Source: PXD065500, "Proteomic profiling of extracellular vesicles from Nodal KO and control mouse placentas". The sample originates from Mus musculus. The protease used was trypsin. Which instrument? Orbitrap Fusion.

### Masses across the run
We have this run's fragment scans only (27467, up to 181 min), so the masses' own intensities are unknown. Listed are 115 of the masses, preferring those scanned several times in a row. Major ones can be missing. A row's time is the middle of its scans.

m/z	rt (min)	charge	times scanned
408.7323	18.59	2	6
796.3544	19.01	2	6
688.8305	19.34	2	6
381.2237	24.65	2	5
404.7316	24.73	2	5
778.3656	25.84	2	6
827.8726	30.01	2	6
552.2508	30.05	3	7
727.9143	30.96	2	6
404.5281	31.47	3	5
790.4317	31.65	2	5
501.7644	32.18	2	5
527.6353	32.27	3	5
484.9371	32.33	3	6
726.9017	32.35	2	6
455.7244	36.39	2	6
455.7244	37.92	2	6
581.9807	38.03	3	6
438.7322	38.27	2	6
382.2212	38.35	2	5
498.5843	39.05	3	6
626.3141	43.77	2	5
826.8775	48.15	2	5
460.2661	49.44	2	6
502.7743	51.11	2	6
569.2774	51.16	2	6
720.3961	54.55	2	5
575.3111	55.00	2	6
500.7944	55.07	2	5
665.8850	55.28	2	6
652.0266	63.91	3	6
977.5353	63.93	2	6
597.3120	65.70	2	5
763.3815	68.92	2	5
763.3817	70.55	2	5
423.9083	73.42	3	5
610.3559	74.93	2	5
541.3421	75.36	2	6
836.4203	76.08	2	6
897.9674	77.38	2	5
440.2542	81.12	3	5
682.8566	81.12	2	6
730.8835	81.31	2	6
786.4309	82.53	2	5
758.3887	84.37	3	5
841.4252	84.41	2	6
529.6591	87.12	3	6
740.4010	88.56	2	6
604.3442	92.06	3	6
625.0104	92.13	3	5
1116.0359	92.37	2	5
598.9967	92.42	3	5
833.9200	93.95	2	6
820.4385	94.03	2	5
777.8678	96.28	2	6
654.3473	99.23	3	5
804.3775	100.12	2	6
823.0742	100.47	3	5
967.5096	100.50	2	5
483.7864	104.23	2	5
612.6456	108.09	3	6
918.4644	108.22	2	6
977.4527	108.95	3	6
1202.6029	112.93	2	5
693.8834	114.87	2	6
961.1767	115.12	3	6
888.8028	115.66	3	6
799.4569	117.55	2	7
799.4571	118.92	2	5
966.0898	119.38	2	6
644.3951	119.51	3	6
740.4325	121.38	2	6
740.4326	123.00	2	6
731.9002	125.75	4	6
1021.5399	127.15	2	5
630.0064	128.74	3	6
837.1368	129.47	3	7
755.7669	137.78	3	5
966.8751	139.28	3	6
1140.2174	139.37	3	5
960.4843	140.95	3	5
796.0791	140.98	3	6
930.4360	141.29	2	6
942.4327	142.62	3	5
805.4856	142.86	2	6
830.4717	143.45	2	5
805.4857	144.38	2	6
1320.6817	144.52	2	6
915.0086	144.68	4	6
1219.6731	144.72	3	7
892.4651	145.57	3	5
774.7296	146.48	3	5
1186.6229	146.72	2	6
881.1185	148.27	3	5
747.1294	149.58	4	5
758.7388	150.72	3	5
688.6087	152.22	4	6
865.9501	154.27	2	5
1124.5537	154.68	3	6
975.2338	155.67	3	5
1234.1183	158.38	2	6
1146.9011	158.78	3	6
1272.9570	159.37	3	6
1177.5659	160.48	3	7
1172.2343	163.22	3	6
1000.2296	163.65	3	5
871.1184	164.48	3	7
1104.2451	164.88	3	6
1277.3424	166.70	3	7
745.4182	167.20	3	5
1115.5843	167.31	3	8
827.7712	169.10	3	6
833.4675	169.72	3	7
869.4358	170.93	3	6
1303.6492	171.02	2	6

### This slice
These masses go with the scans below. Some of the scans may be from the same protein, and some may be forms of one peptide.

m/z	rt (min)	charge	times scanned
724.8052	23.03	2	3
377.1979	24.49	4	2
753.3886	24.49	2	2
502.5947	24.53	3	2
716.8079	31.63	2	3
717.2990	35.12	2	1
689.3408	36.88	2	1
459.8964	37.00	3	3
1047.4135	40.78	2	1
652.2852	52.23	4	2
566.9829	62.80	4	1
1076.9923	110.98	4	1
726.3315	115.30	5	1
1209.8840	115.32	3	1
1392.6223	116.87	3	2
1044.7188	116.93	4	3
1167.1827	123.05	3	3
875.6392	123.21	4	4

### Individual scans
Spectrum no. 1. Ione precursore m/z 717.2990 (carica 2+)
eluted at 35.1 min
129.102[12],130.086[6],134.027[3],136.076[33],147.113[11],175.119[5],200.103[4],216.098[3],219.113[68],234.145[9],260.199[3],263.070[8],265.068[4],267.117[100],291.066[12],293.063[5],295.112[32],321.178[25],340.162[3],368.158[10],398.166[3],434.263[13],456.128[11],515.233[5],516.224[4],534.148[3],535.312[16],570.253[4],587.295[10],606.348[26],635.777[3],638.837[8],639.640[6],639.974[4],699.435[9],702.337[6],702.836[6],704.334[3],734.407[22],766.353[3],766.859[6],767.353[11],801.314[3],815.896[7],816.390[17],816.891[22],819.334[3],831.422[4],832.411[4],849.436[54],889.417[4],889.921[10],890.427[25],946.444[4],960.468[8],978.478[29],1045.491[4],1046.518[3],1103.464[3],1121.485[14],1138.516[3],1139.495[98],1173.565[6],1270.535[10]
Call: YMC[+58.0055]EN[+0.9840]QATISSK [90%]
Source protein: Albumin (Alb, P07724)
Peak assignments:
- 267.117: a2
- 1139.495: y10
- 849.436: y8
- 136.076: imm Y
- 295.112: b2
- 978.478: y9
- 606.348: y6
- 321.178: y3
- 734.407: y7
- 535.312: y5
- 1121.485: y10-18
- 434.263: y4
- 291.066: int. C[+58.0055]E
- 129.102: y1-18
- 456.128: b3
- 147.113: y1
- 1270.535: y11
- 234.145: y2
- 960.468: y9-18
- 263.070: int. C[+58.0055]E-28
- 130.086: y1-17
- 293.063: int. MC[+58.0055]
- 265.068: int. MC[+58.0055]-28
- 200.103: int. QA
- 570.253: y10(2+)
- 831.422: y8-18
- 832.411: y8-17
- 635.777: y11(2+)
- 534.148: int. C[+58.0055]EN[+0.9840]Q

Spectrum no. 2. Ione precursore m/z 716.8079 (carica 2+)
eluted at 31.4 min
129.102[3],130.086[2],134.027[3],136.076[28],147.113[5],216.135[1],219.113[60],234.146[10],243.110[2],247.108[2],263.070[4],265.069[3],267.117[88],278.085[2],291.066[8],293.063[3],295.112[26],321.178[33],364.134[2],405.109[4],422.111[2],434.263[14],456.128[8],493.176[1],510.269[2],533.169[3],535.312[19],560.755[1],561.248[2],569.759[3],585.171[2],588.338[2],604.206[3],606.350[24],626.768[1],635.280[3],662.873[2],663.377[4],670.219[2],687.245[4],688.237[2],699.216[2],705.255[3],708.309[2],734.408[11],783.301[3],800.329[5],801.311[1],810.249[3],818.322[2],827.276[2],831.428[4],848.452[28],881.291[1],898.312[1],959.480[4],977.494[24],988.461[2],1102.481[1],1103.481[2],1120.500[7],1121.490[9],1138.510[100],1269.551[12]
Compared with scan 1, this peptide measures about 0.98 Da lighter. The peaks in common include that scan's b3, y1, y2, y3, y4, y5, y6 and y7. Moved by the same mass, divided by the ion's charge: that scan's y8 to 848.452, y9 to 977.494, y10 to 1138.510, y10(2+) to 569.759, y11 to 1269.551.
Call: YMC[+58.0055]ENQATISSK [90%]
Source protein: Albumin (Alb, P07724)
Peak assignments:
- 1138.510: y10
- 267.117: a2
- 321.178: y3
- 136.076: imm Y
- 848.452: y8
- 295.112: b2
- 606.350: y6
- 977.494: y9
- 535.312: y5
- 434.263: y4
- 1269.551: y11
- 734.408: y7
- 234.146: y2
- 1121.490: y10-17
- 291.066: int. C[+58.0055]E
- 456.128: b3
- 1120.500: y10-18
- 147.113: y1
- 405.109: int. C[+58.0055]EN
- 263.070: int. C[+58.0055]E-28
- 831.428: y8-17
- 959.480: y9-18
- 293.063: int. MC[+58.0055]
- 129.102: y1-18
- 265.069: int. MC[+58.0055]-28
- 569.759: y10(2+)
- 810.249: b6-17
- 635.280: y11(2+)
- 533.169: int. C[+58.0055]ENQ
- 561.248: y10-17(2+)
- 585.171: b4
- 699.216: b5
- 243.110: int. NQ
- 130.086: y1-17
- 827.276: b6
- 422.111: int. MC[+58.0055]E
- 588.338: y6-18
- 216.135: y2-18
- 881.291: b7-17
- 560.755: y10-18(2+)
- 626.768: y11-17(2+)
- 898.312: b7

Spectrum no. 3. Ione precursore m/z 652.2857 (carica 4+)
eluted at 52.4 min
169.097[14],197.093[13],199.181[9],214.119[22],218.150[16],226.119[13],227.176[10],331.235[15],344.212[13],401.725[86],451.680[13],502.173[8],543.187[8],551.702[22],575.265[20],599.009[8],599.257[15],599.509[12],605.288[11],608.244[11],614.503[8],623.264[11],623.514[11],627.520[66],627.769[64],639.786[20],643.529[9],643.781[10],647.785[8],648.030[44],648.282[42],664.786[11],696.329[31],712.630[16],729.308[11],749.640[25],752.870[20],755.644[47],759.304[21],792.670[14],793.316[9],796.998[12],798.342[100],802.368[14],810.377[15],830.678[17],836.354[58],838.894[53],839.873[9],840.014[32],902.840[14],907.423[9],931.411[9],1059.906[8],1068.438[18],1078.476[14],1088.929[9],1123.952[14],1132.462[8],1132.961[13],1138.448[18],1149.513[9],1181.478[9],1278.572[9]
Call: VNKEC[+58.0055]C[+58.0055]HGDLLEC[+58.0055]ADDRAELAK [90%]
Source protein: Albumin (Alb, P07724)
Peak assignments:
- 798.342: y20(3+)
- 401.725: y7(2+)
- 627.520: y21(4+)
- 627.769: y21(4+)+i
- 836.354: y21(3+)
- 838.894: y15(2+)
- 755.644: y19(3+)
- 648.030: p-17(4+)
- 648.282: p-17(4+)+i
- 696.329: y12(2+)
- 214.119: b2
- 551.702: b9(2+)
- 759.304: b19(3+)
- 639.786: y11(2+)
- 752.870: y13(2+)
- 575.265: y10(2+)
- 1068.438: y18(2+)
- 1138.448: b19(2+)
- 712.630: y18(3+)
- 218.150: y2
- 331.235: y3
- 810.377: y14(2+)
- 599.257: y20(4+)+i
- 1123.952: y19-18(2+)
- 902.840: b15(2+)
- 344.212: y6(2+)
- 197.093: b2-17
- 1132.961: y19(2+)
- 599.509: y20(4+)+2i
- 796.998: b20(3+)
- 605.288: y16(3+)
- 664.786: b11(2+)
- 608.244: b10(2+)
- 729.308: b12(2+)
- 227.176: int. LL
- 907.423: y16(2+)
- 199.181: int. LL-28
- 1149.513: y10
- 1278.572: y11
- 647.785: p-18(4+)
- 599.009: y20(4+)
- 543.187: b9-17(2+)

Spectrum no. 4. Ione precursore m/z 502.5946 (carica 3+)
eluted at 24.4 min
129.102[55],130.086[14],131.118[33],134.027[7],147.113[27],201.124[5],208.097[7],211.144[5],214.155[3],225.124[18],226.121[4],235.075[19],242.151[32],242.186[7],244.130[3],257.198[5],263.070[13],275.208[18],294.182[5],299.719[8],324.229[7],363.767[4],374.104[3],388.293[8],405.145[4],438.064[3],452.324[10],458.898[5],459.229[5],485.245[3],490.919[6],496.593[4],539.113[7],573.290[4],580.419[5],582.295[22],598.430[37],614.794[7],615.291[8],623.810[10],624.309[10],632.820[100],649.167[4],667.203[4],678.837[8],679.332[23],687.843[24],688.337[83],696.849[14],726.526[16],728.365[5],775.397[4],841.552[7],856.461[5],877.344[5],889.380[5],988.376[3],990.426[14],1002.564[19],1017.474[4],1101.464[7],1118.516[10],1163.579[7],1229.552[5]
Call: LQTC[+58.0055]C[+58.0055]DKPLLKK [90%]
Source protein: Albumin (Alb, P07724)
Peak assignments:
- 632.820: y10(2+)
- 688.337: y11-17(2+)
- 129.102: y1-18
- 598.430: y5
- 242.151: b2
- 147.113: y1
- 687.843: y11-18(2+)
- 582.295: y9(2+)
- 1002.564: y8
- 235.075: int. TC[+58.0055]-28
- 225.124: b2-17
- 275.208: y2
- 726.526: y6
- 696.849: y11(2+)
- 130.086: y1-17
- 263.070: int. TC[+58.0055]
- 624.309: y10-17(2+)
- 452.324: int. KPLL
- 623.810: y10-18(2+)
- 299.719: y5(2+)
- 388.293: y3
- 841.552: y7
- 539.113: int. TC[+58.0055]C[+58.0055]D
- 242.186: int. LK
- 324.229: int. PLL
- 1101.464: b9-17
- 1163.579: y9
- 211.144: int. PL
- 257.198: y2-18
- 363.767: y6(2+)
- 496.593: p-18(3+)
- 573.290: y9-18(2+)
- 405.145: int. C[+58.0055]DK
- 244.130: int. DK
- 988.376: b8-17
- 438.064: int. C[+58.0055]C[+58.0055]D
- 214.155: a2

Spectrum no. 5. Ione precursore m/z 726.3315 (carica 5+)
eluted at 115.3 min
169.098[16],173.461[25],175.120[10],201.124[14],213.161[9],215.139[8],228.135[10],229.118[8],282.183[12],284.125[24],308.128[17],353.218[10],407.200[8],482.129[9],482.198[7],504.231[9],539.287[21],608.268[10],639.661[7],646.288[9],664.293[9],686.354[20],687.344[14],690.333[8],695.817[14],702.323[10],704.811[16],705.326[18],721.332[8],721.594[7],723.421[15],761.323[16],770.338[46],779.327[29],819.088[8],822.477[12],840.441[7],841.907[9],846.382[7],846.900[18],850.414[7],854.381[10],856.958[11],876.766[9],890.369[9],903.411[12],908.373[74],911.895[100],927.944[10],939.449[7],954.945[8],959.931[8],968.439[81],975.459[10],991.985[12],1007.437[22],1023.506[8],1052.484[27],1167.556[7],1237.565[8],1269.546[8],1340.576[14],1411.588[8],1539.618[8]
Call: KAHC[+58.0055]LSEVEHDTMPADLPAIAADFVEDQEVC[+58.0055]K [90%]
Source protein: Albumin (Alb, P07724)
Peak assignments:
- 911.895: b16(2+)
- 968.439: b17(2+)
- 908.373: y7
- 770.338: b13(2+)
- 779.327: y6
- 1052.484: b19(2+)
- 284.125: int. PAD
- 1007.437: y8
- 539.287: int. PAIAAD
- 846.900: y15(2+)
- 308.128: y2
- 169.098: int. PA
- 704.811: b12(2+)
- 761.323: y6-18
- 201.124: int. LS
- 1340.576: y11
- 695.817: b12-18(2+)
- 282.183: int. LPA
- 353.218: int. PAIA
- 608.268: b16(3+)
- 854.381: b15(2+)
- 504.231: y8(2+)
- 646.288: y5-18
- 890.369: y7-18
- 664.293: y5
- 407.200: y3
- 1237.565: b23(2+)
- 1269.546: y10
- 229.118: int. EV
- 1411.588: y12
- 959.931: b17-17(2+)

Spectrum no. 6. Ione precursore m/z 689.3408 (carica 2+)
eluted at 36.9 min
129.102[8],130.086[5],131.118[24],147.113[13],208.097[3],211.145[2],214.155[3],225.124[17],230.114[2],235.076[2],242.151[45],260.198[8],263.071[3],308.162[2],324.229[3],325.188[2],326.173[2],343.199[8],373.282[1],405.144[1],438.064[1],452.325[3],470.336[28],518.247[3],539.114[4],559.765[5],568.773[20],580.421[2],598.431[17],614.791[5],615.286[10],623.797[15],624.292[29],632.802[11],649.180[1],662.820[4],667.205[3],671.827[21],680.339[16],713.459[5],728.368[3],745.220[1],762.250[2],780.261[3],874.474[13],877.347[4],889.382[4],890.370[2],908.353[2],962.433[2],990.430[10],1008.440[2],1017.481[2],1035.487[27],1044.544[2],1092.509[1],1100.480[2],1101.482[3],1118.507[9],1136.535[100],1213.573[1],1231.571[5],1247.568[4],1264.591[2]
Relative to scan 4, the neutral mass is about 128.09 Da lighter. Recurring here: scan 4's b2 and y1. Moved by the same mass: that scan's y3 to 260.198 (y2 here), y5 to 470.336 (y4 here), y6 to 598.431 (y5 here), y7 to 713.459 (y6 here), y8 to 874.474 (y7 here).
Call: LQTC[+58.0055]C[+58.0055]DKPLLK [90%]
Source protein: Albumin (Alb, P07724)
Peak assignments:
- 1136.535: y9
- 242.151: b2
- 624.292: y10-17(2+)
- 470.336: y4
- 1035.487: y8
- 568.773: y9(2+)
- 598.431: y5
- 225.124: b2-17
- 680.339: p-18(2+)
- 623.797: y10-18(2+)
- 874.474: y7
- 147.113: y1
- 632.802: y10(2+)
- 343.199: b3
- 260.198: y2
- 129.102: y1-18
- 1231.571: b10
- 130.086: y1-17
- 713.459: y6
- 539.114: int. TC[+58.0055]C[+58.0055]D
- 1247.568: y10-17
- 452.325: y4-18
- 324.229: int. PLL
- 263.071: int. TC[+58.0055]
- 518.247: y8(2+)
- 214.155: a2
- 780.261: b6
- 211.145: int. PL
- 325.188: b3-18
- 326.173: b3-17
- 908.353: b7
- 235.076: int. TC[+58.0055]-28
- 230.114: int. QT
- 762.250: b6-18
- 1100.480: b9-18
- 1017.481: y8-18
- 1264.591: y10
- 373.282: y3
- 1213.573: b10-18
- 438.064: int. C[+58.0055]C[+58.0055]D
- 405.144: int. C[+58.0055]DK

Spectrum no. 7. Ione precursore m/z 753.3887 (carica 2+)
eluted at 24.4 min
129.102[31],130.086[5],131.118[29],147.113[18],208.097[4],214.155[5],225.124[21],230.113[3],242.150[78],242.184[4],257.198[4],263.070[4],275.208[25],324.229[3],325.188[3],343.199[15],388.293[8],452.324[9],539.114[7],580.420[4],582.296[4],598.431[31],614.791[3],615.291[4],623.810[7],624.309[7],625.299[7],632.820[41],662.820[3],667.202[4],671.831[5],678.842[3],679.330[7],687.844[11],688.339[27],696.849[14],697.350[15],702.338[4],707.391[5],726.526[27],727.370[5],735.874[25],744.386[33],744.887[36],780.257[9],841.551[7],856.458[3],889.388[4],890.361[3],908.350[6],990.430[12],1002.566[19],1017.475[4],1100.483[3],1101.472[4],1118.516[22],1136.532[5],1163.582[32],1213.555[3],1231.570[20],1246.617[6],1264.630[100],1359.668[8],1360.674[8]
The same neutral mass as scan 4, at another charge and at about the same time. Recurring here: scan 4's y5, y6, y7, y8, y9, y9(2+), y10(2+) and y11(2+).
Call: LQTC[+58.0055]C[+58.0055]DKPLLKK [90%]
Source protein: Albumin (Alb, P07724)
Peak assignments:
- 1264.630: y10
- 242.150: b2
- 632.820: y10(2+)
- 744.887: p-18(2+)+i
- 744.386: p-18(2+)
- 1163.582: y9
- 129.102: y1-18
- 598.431: y5
- 688.339: y11-17(2+)
- 726.526: y6
- 275.208: y2
- 225.124: b2-17
- 1231.570: b10
- 1002.566: y8
- 147.113: y1
- 697.350: y11(2+)+i
- 343.199: b3
- 696.849: y11(2+)
- 687.844: y11-18(2+)
- 452.324: int. KPLL
- 780.257: b6
- 1360.674: b11+i
- 388.293: y3
- 1359.668: b11
- 841.551: y7
- 624.309: y10-17(2+)
- 623.810: y10-18(2+)
- 539.114: int. TC[+58.0055]C[+58.0055]D
- 908.350: b7
- 1246.617: y10-18
- 130.086: y1-17
- 214.155: a2
- 263.070: int. TC[+58.0055]
- 242.184: int. LK
- 1101.472: b9-17
- 582.296: y9(2+)
- 257.198: y2-18
- 1213.555: b10-18
- 324.229: int. PLL
- 325.188: b3-18
- 1100.483: b9-18
- 230.113: int. QT

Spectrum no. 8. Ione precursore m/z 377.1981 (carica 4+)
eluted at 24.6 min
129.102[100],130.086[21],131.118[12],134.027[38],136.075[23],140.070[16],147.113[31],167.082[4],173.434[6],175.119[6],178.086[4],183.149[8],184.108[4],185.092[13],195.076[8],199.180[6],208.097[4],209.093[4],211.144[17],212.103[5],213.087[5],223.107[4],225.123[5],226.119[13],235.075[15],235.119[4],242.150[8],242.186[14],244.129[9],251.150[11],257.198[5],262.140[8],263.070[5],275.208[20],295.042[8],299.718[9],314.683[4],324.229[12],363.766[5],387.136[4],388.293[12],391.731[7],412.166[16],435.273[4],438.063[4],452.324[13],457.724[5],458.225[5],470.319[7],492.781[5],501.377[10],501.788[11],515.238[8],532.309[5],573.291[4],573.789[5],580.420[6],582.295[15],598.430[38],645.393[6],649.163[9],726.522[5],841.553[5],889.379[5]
The same neutral mass as scan 7, at another charge and at about the same time. Recurring here: that scan's b2, y1, y2, y3, y5, y6, y7 and y9(2+).
Call: LQTC[+58.0055]C[+58.0055]DKPLLKK [90%]
Source protein: Albumin (Alb, P07724)
Peak assignments:
- 129.102: y1-18
- 598.430: y5
- 147.113: y1
- 130.086: y1-17
- 275.208: y2
- 582.295: y9(2+)
- 452.324: int. KPLL
- 324.229: int. PLL
- 388.293: y3
- 501.788: y8(2+)
- 501.377: y4
- 299.718: y5(2+)
- 242.150: b2
- 726.522: y6
- 363.766: y6(2+)
- 492.781: y8-18(2+)
- 225.123: b2-17
- 257.198: y2-18
- 841.553: y7
- 573.789: y9-18(2+)+i
- 573.291: y9-18(2+)
- 438.063: int. C[+58.0055]C[+58.0055]D

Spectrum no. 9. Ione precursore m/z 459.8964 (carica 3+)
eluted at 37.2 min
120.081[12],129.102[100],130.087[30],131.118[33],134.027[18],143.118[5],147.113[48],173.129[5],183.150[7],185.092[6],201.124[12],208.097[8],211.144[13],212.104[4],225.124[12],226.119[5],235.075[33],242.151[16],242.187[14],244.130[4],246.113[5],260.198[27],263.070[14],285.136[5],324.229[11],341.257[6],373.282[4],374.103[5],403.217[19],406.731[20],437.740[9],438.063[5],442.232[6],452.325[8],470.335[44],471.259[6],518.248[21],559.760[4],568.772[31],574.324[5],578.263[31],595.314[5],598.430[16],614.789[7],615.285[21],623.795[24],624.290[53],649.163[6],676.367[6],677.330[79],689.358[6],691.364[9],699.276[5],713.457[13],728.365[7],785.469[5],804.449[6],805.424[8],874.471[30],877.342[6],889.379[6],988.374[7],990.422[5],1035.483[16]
The same neutral mass as scan 6, at another charge and at about the same time. Recurring here: scan 6's y3, y4, y5, y6, y7, y8, y8(2+) and y9(2+).
Call: LQTC[+58.0055]C[+58.0055]DKPLLK [90%]
Source protein: Albumin (Alb, P07724)
Peak assignments:
- 129.102: y1-18
- 624.290: y10-17(2+)
- 147.113: y1
- 470.335: y4
- 568.772: y9(2+)
- 874.471: y7
- 130.087: y1-17
- 260.198: y2
- 623.795: y10-18(2+)
- 518.248: y8(2+)
- 598.430: y5
- 1035.483: y8
- 242.151: b2
- 242.187: y2-18
- 713.457: y6
- 225.124: b2-17
- 324.229: int. PLL
- 437.740: y7(2+)
- 452.325: y4-18
- 988.374: b8-17
- 438.063: int. C[+58.0055]C[+58.0055]D
- 373.282: y3

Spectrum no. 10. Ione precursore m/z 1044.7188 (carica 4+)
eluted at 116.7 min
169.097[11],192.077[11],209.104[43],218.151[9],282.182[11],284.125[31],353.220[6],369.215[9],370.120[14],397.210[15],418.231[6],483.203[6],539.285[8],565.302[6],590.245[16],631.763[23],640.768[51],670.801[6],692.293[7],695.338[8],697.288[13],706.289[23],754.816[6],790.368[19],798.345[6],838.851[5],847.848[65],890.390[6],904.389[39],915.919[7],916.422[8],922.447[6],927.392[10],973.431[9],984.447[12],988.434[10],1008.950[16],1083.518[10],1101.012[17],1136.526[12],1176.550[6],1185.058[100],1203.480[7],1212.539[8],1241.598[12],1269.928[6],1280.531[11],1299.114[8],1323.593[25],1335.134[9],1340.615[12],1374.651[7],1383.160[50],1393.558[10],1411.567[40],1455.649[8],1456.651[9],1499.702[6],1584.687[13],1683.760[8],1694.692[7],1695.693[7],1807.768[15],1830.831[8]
Call: AHC[+58.0055]LSEVEHDTMPADLPAIAADFVEDQEVC[+58.0055]KNYAEAK [90%]
Source protein: Albumin (Alb, P07724)
Peak assignments:
- 1185.058: y21(2+)
- 847.848: b15(2+)
- 640.768: b11(2+)
- 1383.160: y25(2+)
- 209.104: b2
- 1411.567: b12
- 904.389: b16(2+)
- 284.125: int. PAD
- 1323.593: y11-17
- 631.763: b11-18(2+)
- 706.289: b12(2+)
- 790.368: y21(3+)
- 1101.012: y19(2+)
- 590.245: b10(2+)
- 1008.950: y17(2+)
- 397.210: int. PADL
- 1807.768: b16
- 370.120: b3
- 1584.687: y13
- 697.288: b12-18(2+)
- 984.447: y8
- 1241.598: y22(2+)
- 1340.615: y11
- 1136.526: y20(2+)
- 1280.531: b11
- 169.097: int. PA
- 282.182: int. LPA
- 1393.558: b12-18
- 927.392: b8
- 988.434: b18(2+)
- 1083.518: y9
- 218.151: y2
- 973.431: y16(2+)
- 1456.651: y12+i
- 916.422: y15(2+)+i
- 695.338: y6
- 1299.114: y23(2+)
- 1683.760: y14
- 539.285: int. PAIAAD
- 1830.831: y15
- 1455.649: y12
- 1695.693: b15+i
- 915.919: y15(2+)
- 1374.651: y25-17(2+)
- 1694.692: b15
- 922.447: y25(3+)
- 798.345: b7
- 1176.550: y21-17(2+)
- 353.220: int. PAIA
- 418.231: y4
- 565.302: int. PADLPA
- 754.816: b13(2+)
- 483.203: b4

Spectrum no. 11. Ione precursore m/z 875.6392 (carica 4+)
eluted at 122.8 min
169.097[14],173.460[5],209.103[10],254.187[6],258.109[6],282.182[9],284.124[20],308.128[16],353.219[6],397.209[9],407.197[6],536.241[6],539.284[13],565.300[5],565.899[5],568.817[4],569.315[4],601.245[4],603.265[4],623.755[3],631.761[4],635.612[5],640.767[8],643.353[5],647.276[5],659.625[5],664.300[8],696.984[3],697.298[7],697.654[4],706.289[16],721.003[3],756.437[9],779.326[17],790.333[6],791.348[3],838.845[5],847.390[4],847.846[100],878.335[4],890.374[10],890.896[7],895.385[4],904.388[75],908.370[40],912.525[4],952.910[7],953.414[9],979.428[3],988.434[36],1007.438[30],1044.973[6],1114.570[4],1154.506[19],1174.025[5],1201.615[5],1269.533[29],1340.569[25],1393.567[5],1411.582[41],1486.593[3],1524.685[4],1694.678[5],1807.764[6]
Against scan 5, this peptide measures about 128.09 Da lighter. Recurring here: scan 5's y2, y3, y5, y6, y7, y8, y10 and y11. Shifted by that mass, divided by the ion's charge: that scan's b12(2+) to 640.767 (b11(2+) here), b13(2+) to 706.289 (b12(2+) here), b15(2+) to 790.333 (b14(2+) here), b16(2+) to 847.846 (b15(2+) here), b17(2+) to 904.388 (b16(2+) here).
Call: AHC[+58.0055]LSEVEHDTMPADLPAIAADFVEDQEVC[+58.0055]K [90%]
Source protein: Albumin (Alb, P07724)
Peak assignments:
- 847.846: b15(2+)
- 904.388: b16(2+)
- 908.370: y7
- 988.434: b18(2+)
- 1007.438: y8
- 1269.533: y10
- 1340.569: y11
- 284.124: int. PAD
- 1154.506: y9
- 779.326: y6
- 308.128: y2
- 706.289: b12(2+)
- 169.097: int. PA
- 539.284: int. PAIAAD
- 209.103: b2
- 953.414: b17(2+)+i
- 664.300: y5
- 640.767: b11(2+)
- 952.910: b17(2+)
- 536.241: y4
- 1807.764: b16
- 353.219: int. PAIA
- 1044.973: b19(2+)
- 407.197: y3
- 258.109: int. QE
- 790.333: b14(2+)
- 1393.567: b12-18
- 635.612: b17(3+)
- 838.845: b15-18(2+)
- 1694.678: b15
- 565.300: int. PADLPA
- 647.276: y5-17
- 895.385: b16-18(2+)
- 631.761: b11-18(2+)
- 1524.685: y13
- 603.265: b16(3+)
- 979.428: b18-18(2+)
- 696.984: b19(3+)
Apparently also in the isolation window: IPADVDPLTITSSLSSDGVLTVNGPR, 3+, precursor 875.46. Ions: b3 282.182, b4 397.209, y6 643.353, y7 756.437, y9 912.525, y12 1201.615

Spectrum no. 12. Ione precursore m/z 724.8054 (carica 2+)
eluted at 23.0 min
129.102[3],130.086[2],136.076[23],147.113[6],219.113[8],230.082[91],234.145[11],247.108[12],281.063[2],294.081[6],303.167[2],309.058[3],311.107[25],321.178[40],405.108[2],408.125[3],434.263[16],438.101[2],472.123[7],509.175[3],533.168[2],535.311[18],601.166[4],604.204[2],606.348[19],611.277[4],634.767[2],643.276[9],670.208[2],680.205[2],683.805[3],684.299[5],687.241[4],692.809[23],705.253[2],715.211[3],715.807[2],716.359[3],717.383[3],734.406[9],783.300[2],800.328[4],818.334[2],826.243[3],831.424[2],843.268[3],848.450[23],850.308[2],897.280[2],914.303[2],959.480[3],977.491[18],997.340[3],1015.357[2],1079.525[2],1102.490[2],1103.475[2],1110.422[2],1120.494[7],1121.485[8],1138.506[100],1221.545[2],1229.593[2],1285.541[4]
Against scan 2, the neutral mass is about 15.99 Da heavier. The peaks in common include scan 2's y3, y4, y5, y6, y7, y8, y9 and y10. Shifted by that mass: that scan's b2 to 311.107, b3 to 472.123, b4 to 601.166, b5 to 715.211, b6 to 843.268.
Call: YM[+15.9949]C[+58.0055]ENQATISSK [90%]
Source protein: Albumin (Alb, P07724)
Peak assignments:
- 1138.506: y10
- 321.178: y3
- 311.107: b2
- 848.450: y8
- 692.809: p-64(2+)
- 136.076: imm Y
- 606.348: y6
- 535.311: y5
- 977.491: y9
- 434.263: y4
- 247.108: b2-64
- 234.145: y2
- 643.276: y11(2+)
- 734.406: y7
- 1121.485: y10-17
- 1120.494: y10-18
- 472.123: b3
- 147.113: y1
- 1285.541: y11
- 611.277: y11-64(2+)
- 601.166: b4
- 843.268: b6
- 129.102: y1-18
- 309.058: int. M[+15.9949]C[+58.0055]
- 715.211: b5
- 959.480: y9-18
- 717.383: y7-17
- 997.340: b8-18
- 826.243: b6-17
- 408.125: b3-64
- 1110.422: b9-18
- 914.303: b7
- 1221.545: y11-64
- 281.063: int. M[+15.9949]C[+58.0055]-28
- 130.086: y1-17
- 831.424: y8-17
- 634.767: y11-17(2+)
- 897.280: b7-17
- 533.168: int. C[+58.0055]ENQ
- 438.101: int. M[+15.9949]C[+58.0055]E
- 303.167: y3-18
- 1015.357: b8
- 405.108: int. C[+58.0055]EN
- 715.807: p-18(2+)
- 850.308: b7-64

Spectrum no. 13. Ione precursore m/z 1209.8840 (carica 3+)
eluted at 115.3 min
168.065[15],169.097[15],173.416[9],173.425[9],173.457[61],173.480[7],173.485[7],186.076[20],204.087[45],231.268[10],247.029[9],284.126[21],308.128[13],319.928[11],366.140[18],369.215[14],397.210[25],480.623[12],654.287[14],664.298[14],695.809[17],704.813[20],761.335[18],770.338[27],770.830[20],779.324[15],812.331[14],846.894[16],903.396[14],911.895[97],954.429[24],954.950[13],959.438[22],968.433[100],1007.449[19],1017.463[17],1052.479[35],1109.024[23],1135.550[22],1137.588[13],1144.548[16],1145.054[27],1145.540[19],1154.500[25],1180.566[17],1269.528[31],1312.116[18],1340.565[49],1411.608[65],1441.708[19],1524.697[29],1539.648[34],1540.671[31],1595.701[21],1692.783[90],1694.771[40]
Same neutral mass as scan 5, at another charge and at about the same time. Shared peaks include that scan's y2, y5, y6, y8, y10, y11, y12 and y15(2+).
Call: KAHC[+58.0055]LSEVEHDTMPADLPAIAADFVEDQEVC[+58.0055]K [90%]
Source protein: Albumin (Alb, P07724)
Peak assignments:
- 968.433: b17(2+)
- 911.895: b16(2+)
- 1692.783: y15
- 1411.608: y12
- 1340.565: y11
- 1052.479: b19(2+)
- 1539.648: b13
- 1540.671: b13+i
- 1269.528: y10
- 1524.697: y13
- 770.338: b13(2+)
- 1145.054: b21(2+)+i
- 397.210: int. PADL
- 1154.500: y9
- 1109.024: b20(2+)
- 1135.550: b21-18(2+)
- 959.438: b17-18(2+)
- 284.126: int. PAD
- 1595.701: y14
- 704.813: b12(2+)
- 770.830: b13(2+)+i
- 1145.540: b21(2+)+2i
- 1007.449: y8
- 695.809: b12-18(2+)
- 1144.548: b21(2+)
- 846.894: y15(2+)
- 779.324: y6
- 169.097: int. PA
- 664.298: y5
- 654.287: b11(2+)
- 308.128: y2

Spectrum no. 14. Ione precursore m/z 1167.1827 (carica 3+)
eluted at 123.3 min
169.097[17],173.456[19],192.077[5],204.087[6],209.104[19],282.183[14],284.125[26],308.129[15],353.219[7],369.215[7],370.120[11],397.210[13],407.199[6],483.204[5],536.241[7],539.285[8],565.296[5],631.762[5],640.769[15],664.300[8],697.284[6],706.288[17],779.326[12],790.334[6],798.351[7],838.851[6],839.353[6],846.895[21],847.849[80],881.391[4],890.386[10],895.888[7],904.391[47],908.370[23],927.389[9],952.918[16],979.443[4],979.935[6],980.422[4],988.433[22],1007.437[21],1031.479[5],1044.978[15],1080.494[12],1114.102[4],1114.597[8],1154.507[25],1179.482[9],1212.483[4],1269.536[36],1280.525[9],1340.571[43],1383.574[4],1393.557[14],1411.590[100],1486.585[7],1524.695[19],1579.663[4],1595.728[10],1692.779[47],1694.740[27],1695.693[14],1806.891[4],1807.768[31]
The same neutral mass as scan 11, at another charge. Recurring here: that scan's y5, y6, y7, y8, y9, y10, y11 and y13.
Call: AHC[+58.0055]LSEVEHDTMPADLPAIAADFVEDQEVC[+58.0055]K [90%]
Source protein: Albumin (Alb, P07724)
Peak assignments:
- 847.849: b15(2+)
- 1692.779: y15
- 904.391: b16(2+)
- 1340.571: y11
- 1269.536: y10
- 1807.768: b16
- 284.125: int. PAD
- 1154.507: y9
- 908.370: y7
- 988.433: b18(2+)
- 846.895: y15(2+)
- 1007.437: y8
- 1524.695: y13
- 209.104: b2
- 706.288: b12(2+)
- 169.097: int. PA
- 952.918: b17(2+)
- 640.769: b11(2+)
- 1044.978: b19(2+)
- 308.129: y2
- 1393.557: b12-18
- 282.183: int. LPA
- 397.210: int. PADL
- 1080.494: b20(2+)
- 779.326: y6
- 370.120: b3
- 1595.728: y14
- 927.389: b8
- 1179.482: b10
- 1280.525: b11
- 664.300: y5
- 539.285: int. PAIAAD
- 798.351: b7
- 353.219: int. PAIA
- 536.241: y4
- 839.353: b15-18(2+)+i
- 407.199: y3
- 697.284: b12-18(2+)
- 790.334: b14(2+)
- 838.851: b15-18(2+)
- 565.296: int. PADLPA
- 631.762: b11-18(2+)
- 483.204: b4
- 1579.663: b14

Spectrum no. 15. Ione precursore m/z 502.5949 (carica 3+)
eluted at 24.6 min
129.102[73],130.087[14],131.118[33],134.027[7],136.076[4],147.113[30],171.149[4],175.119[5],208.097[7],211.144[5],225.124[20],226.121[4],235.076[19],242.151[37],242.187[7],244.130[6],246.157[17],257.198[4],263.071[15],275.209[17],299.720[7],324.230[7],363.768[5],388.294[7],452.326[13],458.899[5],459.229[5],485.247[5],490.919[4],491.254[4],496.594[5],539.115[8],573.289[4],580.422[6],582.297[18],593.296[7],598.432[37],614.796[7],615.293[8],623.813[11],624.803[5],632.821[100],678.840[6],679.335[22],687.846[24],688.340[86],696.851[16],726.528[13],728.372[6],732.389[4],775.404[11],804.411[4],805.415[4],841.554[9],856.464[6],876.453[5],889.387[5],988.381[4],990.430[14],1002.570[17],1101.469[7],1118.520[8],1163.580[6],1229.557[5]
The same neutral mass as scan 7, in a different charge state and at about the same time. Recurring here: that scan's y5, y6, y7, y8, y9, y9(2+), y10(2+) and y11(2+).
Call: LQTC[+58.0055]C[+58.0055]DKPLLKK [90%]
Source protein: Albumin (Alb, P07724)
Peak assignments:
- 632.821: y10(2+)
- 688.340: y11-17(2+)
- 129.102: y1-18
- 598.432: y5
- 242.151: b2
- 147.113: y1
- 687.846: y11-18(2+)
- 225.124: b2-17
- 235.076: int. TC[+58.0055]-28
- 582.297: y9(2+)
- 275.209: y2
- 1002.570: y8
- 696.851: y11(2+)
- 263.071: int. TC[+58.0055]
- 130.087: y1-17
- 452.326: int. KPLL
- 726.528: y6
- 623.813: y10-18(2+)
- 841.554: y7
- 539.115: int. TC[+58.0055]C[+58.0055]D
- 324.230: int. PLL
- 299.720: y5(2+)
- 388.294: y3
- 242.187: int. LK
- 1101.469: b9-17
- 1163.580: y9
- 244.130: int. DK
- 496.594: p-18(3+)
- 211.144: int. PL
- 363.768: y6(2+)
- 573.289: y9-18(2+)
- 257.198: y2-18
- 988.381: b8-17

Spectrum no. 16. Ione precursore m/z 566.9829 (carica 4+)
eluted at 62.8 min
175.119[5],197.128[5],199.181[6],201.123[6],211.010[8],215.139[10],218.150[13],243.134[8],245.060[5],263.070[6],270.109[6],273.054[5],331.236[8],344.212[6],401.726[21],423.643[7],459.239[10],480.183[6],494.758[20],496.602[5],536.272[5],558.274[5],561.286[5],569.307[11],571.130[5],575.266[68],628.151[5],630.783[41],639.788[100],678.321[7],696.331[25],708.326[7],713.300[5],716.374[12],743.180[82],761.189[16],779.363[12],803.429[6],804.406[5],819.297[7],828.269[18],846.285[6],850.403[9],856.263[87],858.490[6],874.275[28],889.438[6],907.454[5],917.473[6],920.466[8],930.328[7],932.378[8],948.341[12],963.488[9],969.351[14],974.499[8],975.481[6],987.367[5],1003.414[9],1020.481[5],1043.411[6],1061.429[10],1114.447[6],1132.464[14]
Relative to scan 3, this peptide measures about 341.21 Da lighter. The peaks in common include that scan's y2, y3, y6(2+), y7(2+), y10(2+), y11(2+) and y12(2+).
Call: EC[+58.0055]C[+58.0055]HGDLLEC[+58.0055]ADDRAELAK [90%]
Source protein: Albumin (Alb, P07724)
Peak assignments:
- 639.788: y11(2+)
- 856.263: b7-18
- 743.180: b6-18
- 575.266: y10(2+)
- 630.783: y11-18(2+)
- 874.275: b7
- 696.331: y12(2+)
- 401.726: y7(2+)
- 494.758: y9(2+)
- 761.189: b6
- 969.351: b8-18
- 218.150: y2
- 459.239: y8(2+)
- 215.139: int. LE-28
- 243.134: int. LE
- 331.236: y3
- 917.473: y8
- 201.123: y2-17
- 263.070: a2
- 846.285: a7
- 344.212: y6(2+)
- 273.054: b2-18
- 987.367: b8
- 571.130: b4-18
- 628.151: b5-18

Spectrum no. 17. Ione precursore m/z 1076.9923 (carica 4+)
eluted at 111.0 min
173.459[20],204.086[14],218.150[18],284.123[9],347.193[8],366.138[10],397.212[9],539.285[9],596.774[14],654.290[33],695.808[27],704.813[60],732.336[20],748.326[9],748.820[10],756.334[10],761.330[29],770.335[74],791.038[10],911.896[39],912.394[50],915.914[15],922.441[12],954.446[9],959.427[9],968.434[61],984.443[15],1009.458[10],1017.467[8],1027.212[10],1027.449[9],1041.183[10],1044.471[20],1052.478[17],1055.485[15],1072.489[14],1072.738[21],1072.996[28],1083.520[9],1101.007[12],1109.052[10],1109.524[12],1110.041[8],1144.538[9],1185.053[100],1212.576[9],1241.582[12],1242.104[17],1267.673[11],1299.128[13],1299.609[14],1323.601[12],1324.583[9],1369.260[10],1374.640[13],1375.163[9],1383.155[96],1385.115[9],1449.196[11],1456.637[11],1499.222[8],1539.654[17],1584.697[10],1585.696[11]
Call: KAHC[+58.0055]LSEVEHDTMPADLPAIAADFVEDQEVC[+58.0055]KNYAEAK isolated at M+1 [90%]
Source protein: Albumin (Alb, P07724)
Peak assignments:
- 1185.053: y21(2+)
- 1383.155: y25(2+)
- 770.335: b13(2+)
- 968.434: b17(2+)
- 704.813: b12(2+)
- 912.394: b16(2+)+i
- 911.896: b16(2+)
- 654.290: b11(2+)
- 761.330: b13-18(2+)
- 1072.996: p-17(4+)+2i
- 695.808: b12-18(2+)
- 1072.738: p-17(4+)+i
- 1044.471: y18(2+)
- 218.150: y2
- 1539.654: b13
- 1242.104: y22(2+)+i
- 1052.478: b19(2+)
- 984.443: y8
- 1055.485: b9
- 915.914: y15(2+)
- 596.774: b10(2+)
- 1072.489: p-17(4+)
- 1299.609: y23(2+)+i
- 1299.128: y23(2+)
- 1374.640: y25-17(2+)
- 1241.582: y22(2+)
- 922.441: y25(3+)
- 1323.601: y11-17
- 1101.007: y19(2+)
- 1585.696: y13+i
- 1584.697: y13
- 397.212: int. PADL
- 1375.163: y25-17(2+)+i
- 1212.576: y10
- 284.123: int. PAD
- 539.285: int. PAIAAD
- 1083.520: y9
- 1324.583: y11-17+i
- 1144.538: b21(2+)
- 959.427: b17-18(2+)
- 347.193: y3

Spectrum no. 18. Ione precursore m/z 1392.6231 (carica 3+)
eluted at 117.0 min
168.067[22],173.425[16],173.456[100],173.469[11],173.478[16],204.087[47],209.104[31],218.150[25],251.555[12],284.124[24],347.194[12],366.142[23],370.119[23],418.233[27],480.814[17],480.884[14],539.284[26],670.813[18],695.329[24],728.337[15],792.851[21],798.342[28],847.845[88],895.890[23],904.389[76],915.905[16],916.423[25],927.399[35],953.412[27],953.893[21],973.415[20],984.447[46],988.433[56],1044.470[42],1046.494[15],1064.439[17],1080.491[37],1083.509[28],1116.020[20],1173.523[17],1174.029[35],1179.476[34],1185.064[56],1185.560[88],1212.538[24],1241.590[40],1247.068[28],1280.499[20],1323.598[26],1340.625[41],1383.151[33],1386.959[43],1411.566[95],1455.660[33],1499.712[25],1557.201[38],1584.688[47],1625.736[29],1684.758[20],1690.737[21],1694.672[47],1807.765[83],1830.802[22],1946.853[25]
Same neutral mass as scan 10, in a different charge state and at about the same time. Recurring here: that scan's y12, y13, y15, y15(2+), y16(2+), y21(2+), y22(2+) and y25(2+).
Call: AHC[+58.0055]LSEVEHDTMPADLPAIAADFVEDQEVC[+58.0055]KNYAEAK [90%]
Source protein: Albumin (Alb, P07724)
Peak assignments:
- 1411.566: b12
- 1185.560: y21(2+)+i
- 847.845: b15(2+)
- 1807.765: b16
- 904.389: b16(2+)
- 988.433: b18(2+)
- 1185.064: y21(2+)
- 1694.672: b15
- 1584.688: y13
- 984.447: y8
- 1386.959: p-17(3+)
- 1044.470: y18(2+)
- 1340.625: y11
- 1241.590: y22(2+)
- 1080.491: b20(2+)
- 1174.029: b22(2+)+i
- 927.399: b8
- 1179.476: b10
- 1383.151: y25(2+)
- 1455.660: y12
- 209.104: b2
- 798.342: b7
- 1083.509: y9
- 1247.068: b23(2+)
- 418.233: y4
- 1323.598: y11-17
- 539.284: int. PAIAAD
- 218.150: y2
- 1212.538: y10
- 695.329: y6
- 284.124: int. PAD
- 370.119: b3
- 1830.802: y15
- 792.851: y13(2+)
- 1280.499: b11
- 973.415: y16(2+)
- 1116.020: b21(2+)
- 670.813: y11(2+)
- 1064.439: b9
- 1173.523: b22(2+)
- 915.905: y15(2+)
- 728.337: y12(2+)
- 347.194: y3

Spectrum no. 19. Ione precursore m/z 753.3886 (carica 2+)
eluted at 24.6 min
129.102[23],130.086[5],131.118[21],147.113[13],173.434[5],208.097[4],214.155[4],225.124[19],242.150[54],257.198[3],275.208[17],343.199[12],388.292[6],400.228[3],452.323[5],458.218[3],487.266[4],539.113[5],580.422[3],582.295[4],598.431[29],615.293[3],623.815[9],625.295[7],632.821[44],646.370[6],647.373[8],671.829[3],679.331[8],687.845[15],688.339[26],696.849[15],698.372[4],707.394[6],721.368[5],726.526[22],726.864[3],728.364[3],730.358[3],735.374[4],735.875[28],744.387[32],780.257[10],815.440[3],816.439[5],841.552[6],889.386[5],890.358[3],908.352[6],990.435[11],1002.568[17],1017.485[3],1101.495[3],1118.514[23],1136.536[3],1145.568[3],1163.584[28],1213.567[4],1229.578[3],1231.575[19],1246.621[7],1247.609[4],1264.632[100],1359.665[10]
The same precursor as scan 7 and at about the same time. Shared peaks include scan 7's y6, y7, y8, y9, y9(2+), y10, y10(2+) and y11(2+).
Call: LQTC[+58.0055]C[+58.0055]DKPLLKK [90%]
Source protein: Albumin (Alb, P07724)
Peak assignments:
- 1264.632: y10
- 242.150: b2
- 632.821: y10(2+)
- 744.387: p-18(2+)
- 598.431: y5
- 1163.584: y9
- 688.339: y11-17(2+)
- 129.102: y1-18
- 726.526: y6
- 1231.575: b10
- 225.124: b2-17
- 275.208: y2
- 1002.568: y8
- 687.845: y11-18(2+)
- 696.849: y11(2+)
- 147.113: y1
- 343.199: b3
- 1359.665: b11
- 780.257: b6
- 623.815: y10-18(2+)
- 1246.621: y10-18
- 908.352: b7
- 388.292: y3
- 841.552: y7
- 539.113: int. TC[+58.0055]C[+58.0055]D
- 130.086: y1-17
- 452.323: int. KPLL
- 1247.609: y10-17
- 1213.567: b10-18
- 214.155: a2
- 582.295: y9(2+)
- 671.829: b11-17(2+)
- 257.198: y2-18
- 1145.568: y9-18

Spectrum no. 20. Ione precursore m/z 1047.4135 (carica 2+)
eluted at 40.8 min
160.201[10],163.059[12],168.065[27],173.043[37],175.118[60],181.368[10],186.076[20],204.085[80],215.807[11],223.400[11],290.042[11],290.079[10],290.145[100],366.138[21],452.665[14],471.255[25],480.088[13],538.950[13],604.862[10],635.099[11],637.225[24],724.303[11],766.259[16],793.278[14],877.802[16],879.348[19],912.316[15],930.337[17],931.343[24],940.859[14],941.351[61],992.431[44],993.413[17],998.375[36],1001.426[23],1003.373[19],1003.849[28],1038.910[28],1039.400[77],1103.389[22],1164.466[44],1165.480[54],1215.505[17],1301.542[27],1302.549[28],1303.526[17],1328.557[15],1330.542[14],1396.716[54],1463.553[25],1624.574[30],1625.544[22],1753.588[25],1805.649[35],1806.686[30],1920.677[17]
Call: VNKEC[+58.0055]C[+58.0055]HGDLLEC[+58.0055]ADDR [90%]
Source protein: Albumin (Alb, P07724)
Peak assignments:
- 290.145: y2
- 175.118: y1
- 1165.480: y10+i
- 1164.466: y10
- 992.431: y8
- 1302.549: y11+i
- 1038.910: p-17(2+)
- 1301.542: y11
- 471.255: b4
- 637.225: y5
- 879.348: y7
- 930.337: b7
- 766.259: y6
- 1328.557: b11
- 912.316: b7-18
- 793.278: b6
- 940.859: y15(2+)

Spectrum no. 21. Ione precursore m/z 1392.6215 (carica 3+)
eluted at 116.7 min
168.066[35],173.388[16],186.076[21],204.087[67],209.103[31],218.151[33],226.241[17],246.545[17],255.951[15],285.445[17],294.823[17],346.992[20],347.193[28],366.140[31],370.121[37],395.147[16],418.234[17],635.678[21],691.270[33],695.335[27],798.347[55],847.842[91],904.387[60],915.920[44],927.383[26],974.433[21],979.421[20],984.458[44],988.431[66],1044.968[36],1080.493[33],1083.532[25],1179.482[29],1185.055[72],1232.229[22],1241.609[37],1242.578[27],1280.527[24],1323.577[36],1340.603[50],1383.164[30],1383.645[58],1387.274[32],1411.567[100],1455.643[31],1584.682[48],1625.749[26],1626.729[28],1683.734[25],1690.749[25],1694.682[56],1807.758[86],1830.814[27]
The same neutral mass as scan 10, at another charge and at about the same time. The peaks in common include scan 10's y12, y13, y14, y15, y15(2+), y21(2+), y22(2+) and y25(2+).
Call: AHC[+58.0055]LSEVEHDTMPADLPAIAADFVEDQEVC[+58.0055]KNYAEAK [90%]
Source protein: Albumin (Alb, P07724)
Peak assignments:
- 1411.567: b12
- 847.842: b15(2+)
- 1807.758: b16
- 1185.055: y21(2+)
- 988.431: b18(2+)
- 904.387: b16(2+)
- 1383.645: y25(2+)+i
- 1694.682: b15
- 798.347: b7
- 1340.603: y11
- 1584.682: y13
- 984.458: y8
- 915.920: y15(2+)
- 370.121: b3
- 1241.609: y22(2+)
- 1044.968: b19(2+)
- 1323.577: y11-17
- 1080.493: b20(2+)
- 218.151: y2
- 209.103: b2
- 1455.643: y12
- 1383.164: y25(2+)
- 1179.482: b10
- 347.193: y3
- 1830.814: y15
- 695.335: y6
- 927.383: b8
- 1083.532: y9
- 1683.734: y14
- 1280.527: b11
- 979.421: b18-18(2+)
- 418.234: y4

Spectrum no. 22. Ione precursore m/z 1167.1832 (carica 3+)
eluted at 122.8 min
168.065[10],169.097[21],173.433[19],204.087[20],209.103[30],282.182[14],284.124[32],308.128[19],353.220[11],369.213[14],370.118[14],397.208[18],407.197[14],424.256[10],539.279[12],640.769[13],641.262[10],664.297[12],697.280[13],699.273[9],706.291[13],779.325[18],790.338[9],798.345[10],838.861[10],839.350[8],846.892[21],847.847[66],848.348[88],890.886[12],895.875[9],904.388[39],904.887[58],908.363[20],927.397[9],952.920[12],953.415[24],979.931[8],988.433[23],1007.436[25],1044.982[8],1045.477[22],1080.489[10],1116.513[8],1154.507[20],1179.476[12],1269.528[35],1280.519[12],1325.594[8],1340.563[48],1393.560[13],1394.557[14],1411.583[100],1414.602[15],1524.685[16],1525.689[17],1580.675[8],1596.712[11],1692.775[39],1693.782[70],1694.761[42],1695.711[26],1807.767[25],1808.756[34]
Same neutral mass as scan 11, at another charge and at about the same time. The peaks in common include that scan's y5, y6, y7, y8, y9, y10, y11 and y13.
Call: AHC[+58.0055]LSEVEHDTMPADLPAIAADFVEDQEVC[+58.0055]K [90%]
Source protein: Albumin (Alb, P07724)
Peak assignments:
- 1411.583: b12
- 848.348: b15(2+)+i
- 1693.782: y15+i
- 847.847: b15(2+)
- 904.887: b16(2+)+i
- 1340.563: y11
- 1694.761: y15+2i
- 1692.775: y15
- 904.388: b16(2+)
- 1269.528: y10
- 1808.756: b16+i
- 284.124: int. PAD
- 209.103: b2
- 1807.767: b16
- 1007.436: y8
- 953.415: b17(2+)+i
- 988.433: b18(2+)
- 169.097: int. PA
- 846.892: y15(2+)
- 908.363: y7
- 1154.507: y9
- 308.128: y2
- 397.208: int. PADL
- 779.325: y6
- 1525.689: y13+i
- 1524.685: y13
- 370.118: b3
- 407.197: y3
- 282.182: int. LPA
- 1394.557: y12-17
- 640.769: b11(2+)
- 1393.560: b12-18
- 697.280: b12-18(2+)
- 706.291: b12(2+)
- 952.920: b17(2+)
- 539.279: int. PAIAAD
- 1179.476: b10
- 1280.519: b11
- 664.297: y5
- 1596.712: b29(2+)
- 353.220: int. PAIA
- 1080.489: b20(2+)
- 641.262: b11(2+)+i
- 424.256: int. PAIAA
- 798.345: b7
- 699.273: b6
- 927.397: b8
- 790.338: b14(2+)
- 1044.982: b19(2+)

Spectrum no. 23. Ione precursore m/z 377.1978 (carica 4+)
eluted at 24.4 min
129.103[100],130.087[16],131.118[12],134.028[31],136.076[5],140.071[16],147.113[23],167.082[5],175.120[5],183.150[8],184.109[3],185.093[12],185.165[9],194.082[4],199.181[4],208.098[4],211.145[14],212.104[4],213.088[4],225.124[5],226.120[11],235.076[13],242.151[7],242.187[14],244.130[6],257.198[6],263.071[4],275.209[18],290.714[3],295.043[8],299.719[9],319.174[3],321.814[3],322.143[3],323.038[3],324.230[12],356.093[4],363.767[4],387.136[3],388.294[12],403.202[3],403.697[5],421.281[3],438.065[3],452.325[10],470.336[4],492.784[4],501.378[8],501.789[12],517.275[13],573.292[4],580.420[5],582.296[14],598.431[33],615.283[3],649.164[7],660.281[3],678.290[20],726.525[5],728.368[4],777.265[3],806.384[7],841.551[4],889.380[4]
Same neutral mass as scan 4, in a different charge state and at about the same time. The peaks in common include scan 4's y2, y3, y5, y5(2+), y6, y6(2+), y7 and y9(2+).
Call: LQTC[+58.0055]C[+58.0055]DKPLLKK [90%]
Source protein: Albumin (Alb, P07724)
Peak assignments:
- 129.103: y1-18
- 598.431: y5
- 147.113: y1
- 275.209: y2
- 130.087: y1-17
- 582.296: y9(2+)
- 388.294: y3
- 324.230: int. PLL
- 501.789: y8(2+)
- 452.325: int. KPLL
- 299.719: y5(2+)
- 501.378: y4
- 242.151: b2
- 257.198: y2-18
- 225.124: b2-17
- 726.525: y6
- 492.784: y8-18(2+)
- 573.292: y9-18(2+)
- 841.551: y7
- 363.767: y6(2+)
- 438.065: int. C[+58.0055]C[+58.0055]D
- 421.281: y7(2+)

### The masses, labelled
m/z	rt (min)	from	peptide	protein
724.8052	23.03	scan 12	YM[+15.9949]C[+58.0055]ENQATISSK	Alb
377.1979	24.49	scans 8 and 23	LQTC[+58.0055]C[+58.0055]DKPLLKK	Alb
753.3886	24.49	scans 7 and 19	LQTC[+58.0055]C[+58.0055]DKPLLKK	Alb
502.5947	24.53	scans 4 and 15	LQTC[+58.0055]C[+58.0055]DKPLLKK	Alb
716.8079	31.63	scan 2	YMC[+58.0055]ENQATISSK	Alb
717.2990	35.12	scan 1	YMC[+58.0055]EN[+0.9840]QATISSK	Alb
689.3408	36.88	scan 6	LQTC[+58.0055]C[+58.0055]DKPLLK	Alb
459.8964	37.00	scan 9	LQTC[+58.0055]C[+58.0055]DKPLLK	Alb
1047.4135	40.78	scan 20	VNKEC[+58.0055]C[+58.0055]HGDLLEC[+58.0055]ADDR	Alb
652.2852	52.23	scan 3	VNKEC[+58.0055]C[+58.0055]HGDLLEC[+58.0055]ADDRAELAK	Alb
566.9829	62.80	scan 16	EC[+58.0055]C[+58.0055]HGDLLEC[+58.0055]ADDRAELAK	Alb
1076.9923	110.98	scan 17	KAHC[+58.0055]LSEVEHDTMPADLPAIAADFVEDQEVC[+58.0055]KNYAEAK isolated at M+1	Alb
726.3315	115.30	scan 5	KAHC[+58.0055]LSEVEHDTMPADLPAIAADFVEDQEVC[+58.0055]K	Alb
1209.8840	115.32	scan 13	KAHC[+58.0055]LSEVEHDTMPADLPAIAADFVEDQEVC[+58.0055]K	Alb
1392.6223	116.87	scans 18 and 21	AHC[+58.0055]LSEVEHDTMPADLPAIAADFVEDQEVC[+58.0055]KNYAEAK	Alb
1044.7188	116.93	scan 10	AHC[+58.0055]LSEVEHDTMPADLPAIAADFVEDQEVC[+58.0055]KNYAEAK	Alb
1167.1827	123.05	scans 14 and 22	AHC[+58.0055]LSEVEHDTMPADLPAIAADFVEDQEVC[+58.0055]K	Alb
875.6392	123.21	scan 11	AHC[+58.0055]LSEVEHDTMPADLPAIAADFVEDQEVC[+58.0055]K	Alb

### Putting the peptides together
- Scans 1, 2, 3, 4, 5, 6, 7, 8, 9, 10, 11, 12, 13, 14, 15, 16, 17, 18, 19, 20, 21, 22 and 23: 10 peptides of Albumin (Alb, P07724). These scans cover residues 265-347 of its 608 residues.